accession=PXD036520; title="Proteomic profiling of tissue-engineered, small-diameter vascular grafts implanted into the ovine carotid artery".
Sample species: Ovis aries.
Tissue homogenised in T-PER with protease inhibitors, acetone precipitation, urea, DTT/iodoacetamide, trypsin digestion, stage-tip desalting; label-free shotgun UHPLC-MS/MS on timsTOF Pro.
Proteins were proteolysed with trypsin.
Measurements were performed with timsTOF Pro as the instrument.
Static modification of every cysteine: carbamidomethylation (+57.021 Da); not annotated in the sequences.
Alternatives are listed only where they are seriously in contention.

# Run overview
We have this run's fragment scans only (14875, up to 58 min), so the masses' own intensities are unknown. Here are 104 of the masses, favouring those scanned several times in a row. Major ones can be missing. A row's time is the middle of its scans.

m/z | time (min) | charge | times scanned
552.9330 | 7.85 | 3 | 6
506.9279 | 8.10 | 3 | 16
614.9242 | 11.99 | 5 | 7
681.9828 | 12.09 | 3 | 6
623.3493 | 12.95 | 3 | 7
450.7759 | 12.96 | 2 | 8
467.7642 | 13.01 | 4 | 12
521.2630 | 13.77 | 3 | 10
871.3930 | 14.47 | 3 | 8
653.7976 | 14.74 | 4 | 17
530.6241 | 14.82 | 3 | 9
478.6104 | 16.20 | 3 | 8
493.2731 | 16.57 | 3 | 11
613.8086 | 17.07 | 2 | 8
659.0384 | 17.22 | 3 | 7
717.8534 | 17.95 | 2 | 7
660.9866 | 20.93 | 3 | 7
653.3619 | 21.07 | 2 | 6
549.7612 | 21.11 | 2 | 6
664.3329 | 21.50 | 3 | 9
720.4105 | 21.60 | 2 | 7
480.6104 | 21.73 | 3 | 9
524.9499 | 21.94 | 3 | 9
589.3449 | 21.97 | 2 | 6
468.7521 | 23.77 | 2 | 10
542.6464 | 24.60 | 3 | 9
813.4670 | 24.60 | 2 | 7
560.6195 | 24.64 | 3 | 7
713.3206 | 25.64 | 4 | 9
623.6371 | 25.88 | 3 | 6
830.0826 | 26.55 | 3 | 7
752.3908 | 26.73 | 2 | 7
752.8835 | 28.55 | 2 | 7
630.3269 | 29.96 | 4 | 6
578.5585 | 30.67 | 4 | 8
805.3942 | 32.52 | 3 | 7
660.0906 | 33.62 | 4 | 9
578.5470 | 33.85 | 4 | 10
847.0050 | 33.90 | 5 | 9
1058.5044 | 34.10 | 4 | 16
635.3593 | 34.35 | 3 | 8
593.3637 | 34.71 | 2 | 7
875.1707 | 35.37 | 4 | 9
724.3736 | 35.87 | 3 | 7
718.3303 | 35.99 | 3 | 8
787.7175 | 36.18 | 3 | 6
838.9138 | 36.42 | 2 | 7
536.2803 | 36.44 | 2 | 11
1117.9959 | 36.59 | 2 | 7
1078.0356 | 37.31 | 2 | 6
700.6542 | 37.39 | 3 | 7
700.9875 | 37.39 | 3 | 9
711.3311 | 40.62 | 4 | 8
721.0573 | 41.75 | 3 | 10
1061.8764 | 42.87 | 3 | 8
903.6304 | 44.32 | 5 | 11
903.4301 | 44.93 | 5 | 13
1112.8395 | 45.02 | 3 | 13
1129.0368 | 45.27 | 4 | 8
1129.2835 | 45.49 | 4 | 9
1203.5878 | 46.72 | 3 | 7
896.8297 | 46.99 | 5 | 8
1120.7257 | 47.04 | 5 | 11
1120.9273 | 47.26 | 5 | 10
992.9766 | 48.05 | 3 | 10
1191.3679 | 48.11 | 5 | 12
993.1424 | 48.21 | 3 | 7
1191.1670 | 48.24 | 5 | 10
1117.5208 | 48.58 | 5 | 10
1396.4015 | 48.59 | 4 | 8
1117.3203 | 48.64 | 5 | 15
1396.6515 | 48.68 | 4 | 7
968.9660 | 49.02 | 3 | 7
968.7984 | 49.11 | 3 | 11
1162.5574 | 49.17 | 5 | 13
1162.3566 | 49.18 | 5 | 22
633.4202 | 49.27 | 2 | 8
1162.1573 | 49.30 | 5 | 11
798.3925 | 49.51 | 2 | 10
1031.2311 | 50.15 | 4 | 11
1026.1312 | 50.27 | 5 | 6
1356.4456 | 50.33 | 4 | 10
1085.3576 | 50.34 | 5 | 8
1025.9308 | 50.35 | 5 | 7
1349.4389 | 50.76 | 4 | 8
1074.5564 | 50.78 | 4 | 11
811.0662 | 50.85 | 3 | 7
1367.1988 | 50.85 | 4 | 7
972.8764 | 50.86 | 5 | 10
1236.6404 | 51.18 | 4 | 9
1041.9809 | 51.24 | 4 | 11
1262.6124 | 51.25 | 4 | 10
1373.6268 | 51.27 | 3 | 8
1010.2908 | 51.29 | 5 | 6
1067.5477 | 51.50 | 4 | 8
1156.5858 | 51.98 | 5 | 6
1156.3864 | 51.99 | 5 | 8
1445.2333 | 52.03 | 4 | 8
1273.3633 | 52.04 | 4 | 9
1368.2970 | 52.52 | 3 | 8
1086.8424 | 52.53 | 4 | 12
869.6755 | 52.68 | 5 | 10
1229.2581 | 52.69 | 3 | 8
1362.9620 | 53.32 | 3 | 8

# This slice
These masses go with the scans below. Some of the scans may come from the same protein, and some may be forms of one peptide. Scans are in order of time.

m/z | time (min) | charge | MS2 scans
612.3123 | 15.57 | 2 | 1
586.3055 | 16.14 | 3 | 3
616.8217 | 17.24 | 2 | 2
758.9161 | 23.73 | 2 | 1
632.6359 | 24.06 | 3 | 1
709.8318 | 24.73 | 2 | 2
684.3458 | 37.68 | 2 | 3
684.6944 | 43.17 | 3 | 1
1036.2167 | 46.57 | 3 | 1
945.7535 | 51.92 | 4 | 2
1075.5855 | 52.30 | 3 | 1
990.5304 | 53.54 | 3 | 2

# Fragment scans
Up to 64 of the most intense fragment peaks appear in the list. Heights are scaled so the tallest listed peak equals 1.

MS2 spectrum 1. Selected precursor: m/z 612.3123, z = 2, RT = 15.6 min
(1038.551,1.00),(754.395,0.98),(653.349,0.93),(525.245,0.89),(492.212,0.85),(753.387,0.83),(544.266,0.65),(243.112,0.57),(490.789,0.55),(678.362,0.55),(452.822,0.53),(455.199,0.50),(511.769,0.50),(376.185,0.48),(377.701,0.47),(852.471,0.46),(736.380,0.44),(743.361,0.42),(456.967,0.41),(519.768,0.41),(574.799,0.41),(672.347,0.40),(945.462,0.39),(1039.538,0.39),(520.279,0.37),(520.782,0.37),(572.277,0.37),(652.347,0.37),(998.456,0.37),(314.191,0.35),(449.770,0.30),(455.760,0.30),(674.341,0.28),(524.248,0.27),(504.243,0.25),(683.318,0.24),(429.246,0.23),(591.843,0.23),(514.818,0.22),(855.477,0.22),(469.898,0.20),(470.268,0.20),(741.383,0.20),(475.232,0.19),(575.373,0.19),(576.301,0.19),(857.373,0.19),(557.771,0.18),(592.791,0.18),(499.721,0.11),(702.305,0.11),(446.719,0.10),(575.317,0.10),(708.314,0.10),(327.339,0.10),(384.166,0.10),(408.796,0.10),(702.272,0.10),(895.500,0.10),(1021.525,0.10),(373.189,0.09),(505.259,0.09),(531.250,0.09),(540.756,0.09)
ID: GQWVTKFDSR, probability 99%
Source protein: Serpin family F member 1 (SERPINF1, A0AC11ES69)
Annotated peaks: {"y4": 524.248, "y5": 652.347, "y6": 753.387, "y7": 852.471, "y8": 1038.551, "y8^2+": 519.768, "b5": 572.277, "y8-NH3": 1021.525, "y9-H2O^2+": 574.799, "b8-NH3": 945.462}

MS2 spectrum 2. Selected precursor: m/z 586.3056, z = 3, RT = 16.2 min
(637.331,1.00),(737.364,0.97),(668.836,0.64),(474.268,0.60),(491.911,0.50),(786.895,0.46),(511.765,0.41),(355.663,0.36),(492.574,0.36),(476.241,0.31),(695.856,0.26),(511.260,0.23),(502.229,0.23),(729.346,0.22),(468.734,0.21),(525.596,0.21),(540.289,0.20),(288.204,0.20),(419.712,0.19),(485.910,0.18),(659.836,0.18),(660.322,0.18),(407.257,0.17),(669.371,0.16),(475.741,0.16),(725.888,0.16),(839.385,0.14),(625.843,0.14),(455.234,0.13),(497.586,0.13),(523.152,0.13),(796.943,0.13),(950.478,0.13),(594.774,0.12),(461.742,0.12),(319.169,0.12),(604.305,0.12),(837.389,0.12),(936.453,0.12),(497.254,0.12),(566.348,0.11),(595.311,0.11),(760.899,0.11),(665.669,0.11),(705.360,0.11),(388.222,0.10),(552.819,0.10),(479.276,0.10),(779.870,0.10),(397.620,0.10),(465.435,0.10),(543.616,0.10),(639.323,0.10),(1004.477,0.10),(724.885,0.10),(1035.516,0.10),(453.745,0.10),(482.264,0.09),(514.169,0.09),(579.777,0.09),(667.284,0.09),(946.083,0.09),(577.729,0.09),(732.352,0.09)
ID: ALVHERDEAVYGELR, probability 99%
Source protein: Proteasome activator subunit 2 (PSME2, A0AC11BD60)
Annotated peaks: {"y2": 288.204, "y4": 474.268, "y5": 637.331, "y5^2+": 319.169, "y8^2+": 468.734, "y10^2+": 604.305, "y11^2+": 668.836, "y12^2+": 737.364, "y12^3+": 491.911, "y13^2+": 786.895, "b8": 950.478, "b8^2+": 475.741, "b9^2+": 511.260, "y10-H2O^2+": 595.311, "y11-H2O^2+": 659.836, "y11-NH3^2+": 660.322, "b9-NH3": 1004.477}

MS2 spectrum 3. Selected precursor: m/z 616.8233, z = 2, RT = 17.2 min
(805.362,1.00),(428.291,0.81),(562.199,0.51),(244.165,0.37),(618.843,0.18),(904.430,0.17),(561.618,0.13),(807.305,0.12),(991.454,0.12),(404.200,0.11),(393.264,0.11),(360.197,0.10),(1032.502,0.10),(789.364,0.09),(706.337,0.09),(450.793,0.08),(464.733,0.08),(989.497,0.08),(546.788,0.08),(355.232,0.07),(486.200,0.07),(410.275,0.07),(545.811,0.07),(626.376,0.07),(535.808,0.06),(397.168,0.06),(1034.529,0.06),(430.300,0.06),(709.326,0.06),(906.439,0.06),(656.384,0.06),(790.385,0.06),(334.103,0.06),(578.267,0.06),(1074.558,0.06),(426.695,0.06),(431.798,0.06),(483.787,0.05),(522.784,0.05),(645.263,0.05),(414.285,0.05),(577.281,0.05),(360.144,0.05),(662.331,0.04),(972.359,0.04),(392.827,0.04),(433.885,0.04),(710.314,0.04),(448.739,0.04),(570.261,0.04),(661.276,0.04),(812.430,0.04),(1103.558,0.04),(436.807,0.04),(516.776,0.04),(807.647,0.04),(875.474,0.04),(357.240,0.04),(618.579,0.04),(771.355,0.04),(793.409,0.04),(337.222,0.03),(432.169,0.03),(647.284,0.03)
ID: TVKVPMMSDPK, probability 99%
Source protein: Serpin family F member 1 (SERPINF1, A0AC11ES69)
Annotated peaks: {"y2": 244.165, "y7": 805.362, "y8": 904.430, "y9": 1032.502, "b4": 428.291, "b6": 656.384, "b9": 989.497, "b4-H2O": 410.275, "int. PMM": 360.144, "int. PMMSD": 562.199}

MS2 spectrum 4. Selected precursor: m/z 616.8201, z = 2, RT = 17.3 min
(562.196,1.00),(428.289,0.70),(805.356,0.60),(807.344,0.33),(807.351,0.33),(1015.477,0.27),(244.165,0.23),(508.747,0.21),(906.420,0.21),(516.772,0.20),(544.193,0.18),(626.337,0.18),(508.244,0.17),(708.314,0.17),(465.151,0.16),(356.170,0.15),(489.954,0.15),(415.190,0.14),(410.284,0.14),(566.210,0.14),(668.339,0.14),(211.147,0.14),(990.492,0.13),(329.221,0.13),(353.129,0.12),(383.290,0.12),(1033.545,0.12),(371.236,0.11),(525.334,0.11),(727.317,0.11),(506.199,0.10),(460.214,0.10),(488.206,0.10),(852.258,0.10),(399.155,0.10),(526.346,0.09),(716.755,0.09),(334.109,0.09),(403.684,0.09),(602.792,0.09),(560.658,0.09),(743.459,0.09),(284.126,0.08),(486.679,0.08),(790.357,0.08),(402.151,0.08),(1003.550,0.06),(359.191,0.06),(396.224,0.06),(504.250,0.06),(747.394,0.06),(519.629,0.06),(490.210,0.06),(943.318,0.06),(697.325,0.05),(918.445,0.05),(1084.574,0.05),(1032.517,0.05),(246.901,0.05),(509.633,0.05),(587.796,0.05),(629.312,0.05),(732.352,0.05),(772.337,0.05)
The same precursor as scan 3 and at about the same time. Recurring here: that scan's b4, y2, y7 and y9.
ID: TVKVPMMSDPK, probability 98%
Source protein: Serpin family F member 1 (SERPINF1, A0AC11ES69)
Annotated peaks: {"y2": 244.165, "y3": 359.191, "y6": 708.314, "y7": 805.356, "y9": 1032.517, "y9^2+": 516.772, "b3": 329.221, "b4": 428.289, "b5": 525.334, "y9-NH3": 1015.477, "y9-NH3^2+": 508.244, "int. MSD": 334.109, "int. PMMSD": 562.196, "y9-NH3^2+ M+1": 508.747}

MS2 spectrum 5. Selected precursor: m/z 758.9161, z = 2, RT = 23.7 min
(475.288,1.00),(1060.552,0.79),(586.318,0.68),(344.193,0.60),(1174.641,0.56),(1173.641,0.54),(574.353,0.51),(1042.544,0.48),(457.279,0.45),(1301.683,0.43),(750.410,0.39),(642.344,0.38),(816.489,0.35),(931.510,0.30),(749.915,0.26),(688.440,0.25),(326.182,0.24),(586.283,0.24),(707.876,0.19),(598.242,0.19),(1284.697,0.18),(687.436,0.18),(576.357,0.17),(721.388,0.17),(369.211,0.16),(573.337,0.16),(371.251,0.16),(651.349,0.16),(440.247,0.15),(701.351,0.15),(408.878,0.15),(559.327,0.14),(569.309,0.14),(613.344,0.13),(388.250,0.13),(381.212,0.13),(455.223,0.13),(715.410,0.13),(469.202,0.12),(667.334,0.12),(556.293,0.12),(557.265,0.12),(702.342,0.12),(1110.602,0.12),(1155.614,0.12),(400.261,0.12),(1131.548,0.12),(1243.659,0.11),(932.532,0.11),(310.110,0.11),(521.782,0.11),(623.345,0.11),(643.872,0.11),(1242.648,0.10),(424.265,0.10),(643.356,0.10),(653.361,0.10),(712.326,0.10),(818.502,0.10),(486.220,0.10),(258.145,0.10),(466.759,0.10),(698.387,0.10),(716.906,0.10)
ID: SKQLEDELVSLQK, probability 99%
Source protein: Tropomyosin alpha-1 chain (JEQ12_018195, A0A6P3TI22)
Annotated peaks: {"y3": 388.250, "y4": 475.288, "y5": 574.353, "y6": 687.436, "y7": 816.489, "y8": 931.510, "y9": 1060.552, "y10": 1173.641, "y11": 1301.683, "y11^2+": 651.349, "y12^2+": 715.410, "b3": 344.193, "b4": 457.279, "b5": 586.318, "b6": 701.351, "b9": 1042.544, "b9^2+": 521.782, "b11": 1242.648, "y2-NH3": 258.145, "y10-H2O": 1155.614, "y11-H2O^2+": 642.344, "b3-H2O": 326.182, "b4-NH3": 440.247, "b10-H2O^2+": 556.293, "prec-H2O^2+": 749.915, "prec-NH3^2+": 750.410, "int. QLED": 486.220, "y10 M+1": 1174.641, "b11 M+1": 1243.659}

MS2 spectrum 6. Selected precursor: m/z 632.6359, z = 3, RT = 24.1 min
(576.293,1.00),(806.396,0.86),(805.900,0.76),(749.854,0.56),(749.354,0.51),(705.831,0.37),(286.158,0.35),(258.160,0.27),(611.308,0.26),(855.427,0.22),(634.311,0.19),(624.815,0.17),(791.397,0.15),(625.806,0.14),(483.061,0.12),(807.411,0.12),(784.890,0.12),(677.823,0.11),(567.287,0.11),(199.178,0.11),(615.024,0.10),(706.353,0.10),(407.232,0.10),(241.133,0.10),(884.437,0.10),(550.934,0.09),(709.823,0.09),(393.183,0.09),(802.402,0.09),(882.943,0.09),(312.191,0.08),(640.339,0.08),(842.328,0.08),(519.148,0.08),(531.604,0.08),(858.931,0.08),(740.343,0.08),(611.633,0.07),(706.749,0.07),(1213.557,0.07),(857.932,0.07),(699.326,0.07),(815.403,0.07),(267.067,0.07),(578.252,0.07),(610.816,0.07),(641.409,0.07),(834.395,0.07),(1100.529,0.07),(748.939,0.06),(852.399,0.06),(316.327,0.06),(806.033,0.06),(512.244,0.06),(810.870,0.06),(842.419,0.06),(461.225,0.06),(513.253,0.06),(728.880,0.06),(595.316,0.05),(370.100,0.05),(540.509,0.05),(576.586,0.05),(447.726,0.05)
ID: unknown

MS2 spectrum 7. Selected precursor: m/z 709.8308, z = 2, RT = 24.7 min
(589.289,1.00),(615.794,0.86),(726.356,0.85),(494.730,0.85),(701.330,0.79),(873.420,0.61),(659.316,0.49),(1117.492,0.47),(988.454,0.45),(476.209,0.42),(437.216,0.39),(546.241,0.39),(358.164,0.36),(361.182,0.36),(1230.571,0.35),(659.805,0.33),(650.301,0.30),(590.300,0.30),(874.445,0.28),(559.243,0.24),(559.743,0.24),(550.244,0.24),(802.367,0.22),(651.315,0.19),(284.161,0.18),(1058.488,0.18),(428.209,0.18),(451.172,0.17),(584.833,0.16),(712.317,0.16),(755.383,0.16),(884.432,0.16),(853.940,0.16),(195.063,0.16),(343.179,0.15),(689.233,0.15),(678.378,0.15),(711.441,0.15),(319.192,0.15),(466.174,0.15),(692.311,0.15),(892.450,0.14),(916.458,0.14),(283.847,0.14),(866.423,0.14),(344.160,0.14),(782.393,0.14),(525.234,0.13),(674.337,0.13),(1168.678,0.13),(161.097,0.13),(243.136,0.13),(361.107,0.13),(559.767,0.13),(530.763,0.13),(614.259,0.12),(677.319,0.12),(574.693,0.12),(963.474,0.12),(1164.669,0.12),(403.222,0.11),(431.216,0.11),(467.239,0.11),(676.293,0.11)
ID: TSLEDFHLDEGR, probability 99%
Source protein: Serpin family F member 1 (SERPINF1, A0AC11ES69)
Annotated peaks: {"y3": 361.182, "y4": 476.209, "y5": 589.289, "y6": 726.356, "y7": 873.420, "y7^2+": 437.216, "y8": 988.454, "y8^2+": 494.730, "y9": 1117.492, "y9^2+": 559.243, "y10": 1230.571, "y10^2+": 615.794, "y11^2+": 659.316, "b4": 431.216, "b5": 546.241, "b9": 1058.488, "y3-H2O": 343.179, "y3-NH3": 344.160, "y7-H2O^2+": 428.209, "y9-H2O^2+": 550.244, "y11-H2O^2+": 650.301, "b3-H2O": 284.161, "a4": 403.222, "prec-NH3^2+": 701.330, "int. LE": 243.136, "int. LED": 358.164, "y9^2+ M+1": 559.743}

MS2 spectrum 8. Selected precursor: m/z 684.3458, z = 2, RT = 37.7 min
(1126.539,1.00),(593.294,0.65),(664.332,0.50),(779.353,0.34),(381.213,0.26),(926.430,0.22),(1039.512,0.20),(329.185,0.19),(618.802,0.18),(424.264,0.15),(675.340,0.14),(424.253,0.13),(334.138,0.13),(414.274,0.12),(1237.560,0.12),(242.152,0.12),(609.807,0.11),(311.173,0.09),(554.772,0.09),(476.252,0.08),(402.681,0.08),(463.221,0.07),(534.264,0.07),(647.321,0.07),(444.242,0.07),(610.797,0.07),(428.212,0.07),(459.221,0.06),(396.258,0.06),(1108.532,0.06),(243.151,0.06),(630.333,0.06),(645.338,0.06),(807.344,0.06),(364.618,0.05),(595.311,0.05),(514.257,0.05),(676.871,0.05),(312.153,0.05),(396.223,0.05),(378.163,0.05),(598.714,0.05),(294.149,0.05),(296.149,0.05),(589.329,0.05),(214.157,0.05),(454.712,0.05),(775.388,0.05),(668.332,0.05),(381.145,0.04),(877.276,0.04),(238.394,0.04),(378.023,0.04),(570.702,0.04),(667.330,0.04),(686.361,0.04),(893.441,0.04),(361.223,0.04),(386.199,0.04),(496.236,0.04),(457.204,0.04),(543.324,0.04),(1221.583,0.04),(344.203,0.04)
ID: LQSLFDAPDFSK, probability 99%
Source protein: Serpin family F member 1 (SERPINF1, A0AC11ES69)
Annotated peaks: {"y3": 381.213, "y4": 496.236, "y5": 593.294, "y6": 664.332, "y7": 779.353, "y8": 926.430, "y9": 1039.512, "y10": 1126.539, "b2": 242.152, "b3": 329.185, "b5": 589.329, "b7": 775.388, "b11": 1221.583, "y8-H2O^2+": 454.712, "y10-H2O": 1108.532, "y10-H2O^2+": 554.772, "y11-NH3": 1237.560, "y11-H2O^2+": 618.802, "b3-H2O": 311.173, "b3-NH3": 312.153, "b4-H2O": 424.253, "b6-H2O": 686.361, "a2": 214.157, "prec-H2O^2+": 675.340, "int. FDA": 334.138, "int. SLFD": 463.221, "int. QSLF": 476.252}

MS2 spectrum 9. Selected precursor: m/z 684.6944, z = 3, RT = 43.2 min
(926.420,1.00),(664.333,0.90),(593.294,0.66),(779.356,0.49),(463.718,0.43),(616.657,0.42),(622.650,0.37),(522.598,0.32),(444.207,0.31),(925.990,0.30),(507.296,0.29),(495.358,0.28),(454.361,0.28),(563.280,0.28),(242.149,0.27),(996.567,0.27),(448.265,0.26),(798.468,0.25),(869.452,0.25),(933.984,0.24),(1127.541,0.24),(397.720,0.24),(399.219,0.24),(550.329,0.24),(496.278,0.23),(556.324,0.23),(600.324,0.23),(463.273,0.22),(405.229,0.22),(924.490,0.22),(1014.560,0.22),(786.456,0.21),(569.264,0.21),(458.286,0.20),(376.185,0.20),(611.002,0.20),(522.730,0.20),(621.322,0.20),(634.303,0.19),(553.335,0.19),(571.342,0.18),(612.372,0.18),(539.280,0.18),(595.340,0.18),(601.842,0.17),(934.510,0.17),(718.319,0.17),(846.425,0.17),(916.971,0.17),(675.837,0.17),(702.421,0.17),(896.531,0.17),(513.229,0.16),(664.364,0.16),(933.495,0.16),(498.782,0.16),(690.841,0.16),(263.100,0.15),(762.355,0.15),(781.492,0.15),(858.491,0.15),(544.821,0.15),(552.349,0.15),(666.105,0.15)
Compared with scan 8, the neutral mass is about 684.38 Da heavier. Recurring here: that scan's y5, y6, y7 and y8.
ID: SVQELKLQSLFDAPDFSK, probability 90%
Source protein: Serpin family F member 1 (SERPINF1, A0AC11ES69)
Annotated peaks: {"y5": 593.294, "y6": 664.333, "y7": 779.356, "y8": 926.420, "y8^2+": 463.718, "y15^2+": 869.452, "y16^2+": 933.495, "b4": 444.207, "b7": 798.468, "y12-NH3^2+": 675.837, "y16-H2O^2+": 924.490, "b5-H2O": 539.280, "int. LFD": 376.185}

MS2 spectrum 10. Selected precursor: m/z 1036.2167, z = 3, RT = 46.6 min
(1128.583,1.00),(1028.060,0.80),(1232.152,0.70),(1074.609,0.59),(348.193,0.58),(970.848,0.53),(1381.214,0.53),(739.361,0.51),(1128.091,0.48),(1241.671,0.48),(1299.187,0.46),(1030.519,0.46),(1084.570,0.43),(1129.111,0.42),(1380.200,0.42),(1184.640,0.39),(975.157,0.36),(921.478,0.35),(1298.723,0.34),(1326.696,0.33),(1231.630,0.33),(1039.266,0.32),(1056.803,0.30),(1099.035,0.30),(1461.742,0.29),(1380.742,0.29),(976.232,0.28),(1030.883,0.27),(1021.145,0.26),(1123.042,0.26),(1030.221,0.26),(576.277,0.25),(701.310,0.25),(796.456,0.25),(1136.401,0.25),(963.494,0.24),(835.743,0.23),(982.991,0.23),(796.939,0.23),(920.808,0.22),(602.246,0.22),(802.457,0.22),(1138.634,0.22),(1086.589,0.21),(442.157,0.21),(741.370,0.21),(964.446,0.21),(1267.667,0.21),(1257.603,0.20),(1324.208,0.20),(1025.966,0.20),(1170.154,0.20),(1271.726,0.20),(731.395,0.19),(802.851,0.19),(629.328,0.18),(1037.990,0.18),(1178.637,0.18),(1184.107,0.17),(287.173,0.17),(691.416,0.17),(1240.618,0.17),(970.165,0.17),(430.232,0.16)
ID: ALYYDLISNPDIHGTYKDLLASVTAPQK, probability 60%
Source protein: Serpin family F member 1 (SERPINF1, A0AC11ES69), if the peptide is right
Annotated peaks: {"y20^2+": 1084.570, "y21^2+": 1128.091, "y22^2+": 1184.640, "y25^2+": 1380.200, "y26^2+": 1461.742, "b3": 348.193, "b6": 739.361, "b17^2+": 982.991, "y23-H2O^2+": 1232.152, "b8-H2O": 921.478, "prec-H2O^3+": 1030.221, "prec-NH3^3+": 1030.519, "y21^2+ M+1": 1128.583}

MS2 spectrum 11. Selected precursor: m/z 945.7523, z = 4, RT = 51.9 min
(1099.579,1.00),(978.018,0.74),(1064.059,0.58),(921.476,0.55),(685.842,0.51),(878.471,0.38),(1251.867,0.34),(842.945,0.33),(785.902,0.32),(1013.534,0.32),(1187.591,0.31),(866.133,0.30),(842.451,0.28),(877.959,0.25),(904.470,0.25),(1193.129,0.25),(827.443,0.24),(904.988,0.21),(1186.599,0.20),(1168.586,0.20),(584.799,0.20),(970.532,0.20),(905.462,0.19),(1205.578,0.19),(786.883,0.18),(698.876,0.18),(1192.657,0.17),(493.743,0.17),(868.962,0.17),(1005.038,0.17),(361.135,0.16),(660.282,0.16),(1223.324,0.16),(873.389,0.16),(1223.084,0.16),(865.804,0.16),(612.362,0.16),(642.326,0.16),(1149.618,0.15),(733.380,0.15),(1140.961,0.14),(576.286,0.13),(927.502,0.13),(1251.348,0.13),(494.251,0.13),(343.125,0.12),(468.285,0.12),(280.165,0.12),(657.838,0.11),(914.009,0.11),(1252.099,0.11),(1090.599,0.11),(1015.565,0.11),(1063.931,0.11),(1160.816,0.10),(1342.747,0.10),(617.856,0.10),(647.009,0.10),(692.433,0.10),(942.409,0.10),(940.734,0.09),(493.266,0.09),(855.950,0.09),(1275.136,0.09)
ID: SGESPTTNVLLSPLSVATALSALSLGAEQRTESSIHR, probability 90%
Source protein: Serpin family F member 1 (SERPINF1, A0AC11ES69)
Annotated peaks: {"y8^2+": 493.266, "y12^2+": 685.842, "y14^2+": 785.902, "y15^2+": 842.451, "y16^2+": 877.959, "y17^2+": 921.476, "y18^2+": 978.018, "y19^2+": 1013.534, "y20^2+": 1064.059, "y21^3+": 733.380, "b4": 361.135, "b7": 660.282, "b9": 873.389, "b12": 1186.599, "y16-H2O^2+": 868.962, "y19-NH3^2+": 1005.038, "b4-H2O": 343.125, "b12-H2O": 1168.586, "int. PLSVA": 468.285}

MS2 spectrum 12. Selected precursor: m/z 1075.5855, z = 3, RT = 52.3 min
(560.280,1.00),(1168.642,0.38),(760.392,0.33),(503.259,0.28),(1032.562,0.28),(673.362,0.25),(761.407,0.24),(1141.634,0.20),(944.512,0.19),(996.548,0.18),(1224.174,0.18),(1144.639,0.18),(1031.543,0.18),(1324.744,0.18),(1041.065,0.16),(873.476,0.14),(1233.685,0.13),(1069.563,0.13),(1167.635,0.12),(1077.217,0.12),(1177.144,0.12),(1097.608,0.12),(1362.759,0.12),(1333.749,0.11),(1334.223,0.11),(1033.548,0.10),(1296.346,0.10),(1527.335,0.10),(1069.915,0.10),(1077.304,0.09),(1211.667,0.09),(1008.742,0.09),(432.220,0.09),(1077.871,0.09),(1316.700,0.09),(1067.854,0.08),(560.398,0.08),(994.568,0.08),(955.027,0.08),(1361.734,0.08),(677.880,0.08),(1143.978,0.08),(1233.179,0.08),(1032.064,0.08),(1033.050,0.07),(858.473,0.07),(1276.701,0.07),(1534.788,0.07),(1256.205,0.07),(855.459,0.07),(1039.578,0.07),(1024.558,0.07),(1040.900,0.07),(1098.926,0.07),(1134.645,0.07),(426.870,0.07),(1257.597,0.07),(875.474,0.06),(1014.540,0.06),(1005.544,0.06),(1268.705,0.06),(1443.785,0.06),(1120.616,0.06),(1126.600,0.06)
ID: VRSGESPTTNVLLSPLSVATALSALSLGAEQR, probability 90%
Source protein: Serpin family F member 1 (SERPINF1, A0AC11ES69)
Annotated peaks: {"y3": 432.220, "y4": 503.259, "y5": 560.280, "y6": 673.362, "y7": 760.392, "y8": 873.476, "y9": 944.512, "y10": 1031.543, "y11": 1144.639, "y13": 1316.700, "b13^2+": 677.880, "b19^2+": 955.027, "b20^2+": 1005.544, "b21^2+": 1041.065, "b22^2+": 1097.608, "b25^2+": 1233.179, "b26^2+": 1276.701, "b28^2+": 1361.734, "y8-H2O": 855.459, "y10-NH3": 1014.540, "y11-H2O": 1126.600, "b15-NH3^2+": 761.407, "b20-H2O^2+": 996.548, "b21-H2O^2+": 1032.064, "b21-NH3^2+": 1032.562, "b24-H2O^2+": 1167.635, "b25-H2O^2+": 1224.174, "b27-NH3^2+": 1324.744, "prec-NH3^3+": 1069.915, "b25^2+ M+1": 1233.685}

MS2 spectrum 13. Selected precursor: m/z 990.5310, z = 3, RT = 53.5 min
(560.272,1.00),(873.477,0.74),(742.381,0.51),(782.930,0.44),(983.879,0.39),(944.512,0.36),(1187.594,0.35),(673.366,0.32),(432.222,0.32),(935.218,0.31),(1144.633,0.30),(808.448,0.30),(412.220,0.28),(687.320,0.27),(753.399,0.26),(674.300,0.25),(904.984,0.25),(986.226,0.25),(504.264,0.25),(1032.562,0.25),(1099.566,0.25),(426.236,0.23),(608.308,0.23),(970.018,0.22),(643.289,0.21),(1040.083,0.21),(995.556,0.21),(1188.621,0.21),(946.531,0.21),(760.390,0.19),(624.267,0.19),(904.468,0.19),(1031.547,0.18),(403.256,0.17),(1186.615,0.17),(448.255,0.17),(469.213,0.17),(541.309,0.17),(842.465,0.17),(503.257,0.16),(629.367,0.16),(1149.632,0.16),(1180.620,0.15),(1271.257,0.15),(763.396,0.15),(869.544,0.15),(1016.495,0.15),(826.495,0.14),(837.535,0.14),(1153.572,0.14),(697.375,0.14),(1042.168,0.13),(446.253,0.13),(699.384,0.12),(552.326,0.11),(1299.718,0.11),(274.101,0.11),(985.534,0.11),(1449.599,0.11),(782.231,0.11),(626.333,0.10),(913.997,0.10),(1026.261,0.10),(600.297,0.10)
Compared with scan 12, this peptide measures about 255.16 Da lighter. The peaks in common include scan 12's y4, y5, y6, y7, y8, y9, y10 and y11.
ID: SGESPTTNVLLSPLSVATALSALSLGAEQR, probability 90%
Source protein: Serpin family F member 1 (SERPINF1, A0AC11ES69)
Annotated peaks: {"y3": 432.222, "y4": 503.257, "y5": 560.272, "y6": 673.366, "y7": 760.390, "y8": 873.477, "y9": 944.512, "y10": 1031.547, "y11": 1144.633, "b3": 274.101, "b11": 1099.566, "b12": 1186.615, "y7-H2O": 742.381, "y21-H2O^2+": 1040.083}

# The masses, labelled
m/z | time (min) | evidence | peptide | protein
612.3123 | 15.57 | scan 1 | GQWVTKFDSR | SERPINF1
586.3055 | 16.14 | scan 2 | ALVHERDEAVYGELR | PSME2
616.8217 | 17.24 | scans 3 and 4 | TVKVPMMSDPK | SERPINF1
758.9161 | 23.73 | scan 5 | SKQLEDELVSLQK | Tropomyosin alpha-1 chain (A0A6P3TI22)
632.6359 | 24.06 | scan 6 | unknown | -
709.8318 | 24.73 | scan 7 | TSLEDFHLDEGR | SERPINF1
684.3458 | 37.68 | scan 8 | LQSLFDAPDFSK | SERPINF1
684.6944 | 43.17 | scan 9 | SVQELKLQSLFDAPDFSK | SERPINF1
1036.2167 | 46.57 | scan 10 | ALYYDLISNPDIHGTYKDLLASVTAPQK (uncertain) | SERPINF1, if the peptide is right
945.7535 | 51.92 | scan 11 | SGESPTTNVLLSPLSVATALSALSLGAEQRTESSIHR | SERPINF1
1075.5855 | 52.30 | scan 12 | VRSGESPTTNVLLSPLSVATALSALSLGAEQR | SERPINF1
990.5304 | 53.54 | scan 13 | SGESPTTNVLLSPLSVATALSALSLGAEQR | SERPINF1

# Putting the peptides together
- Scans 1, 3, 4, 7, 8, 9, 11, 12 and 13: 8 peptides of Serpin family F member 1 (SERPINF1, A0AC11ES69). These scans cover residues 87-125, 234-243, 245-267 and 347-364 of its 437 residues. Scan 10 may belong here too.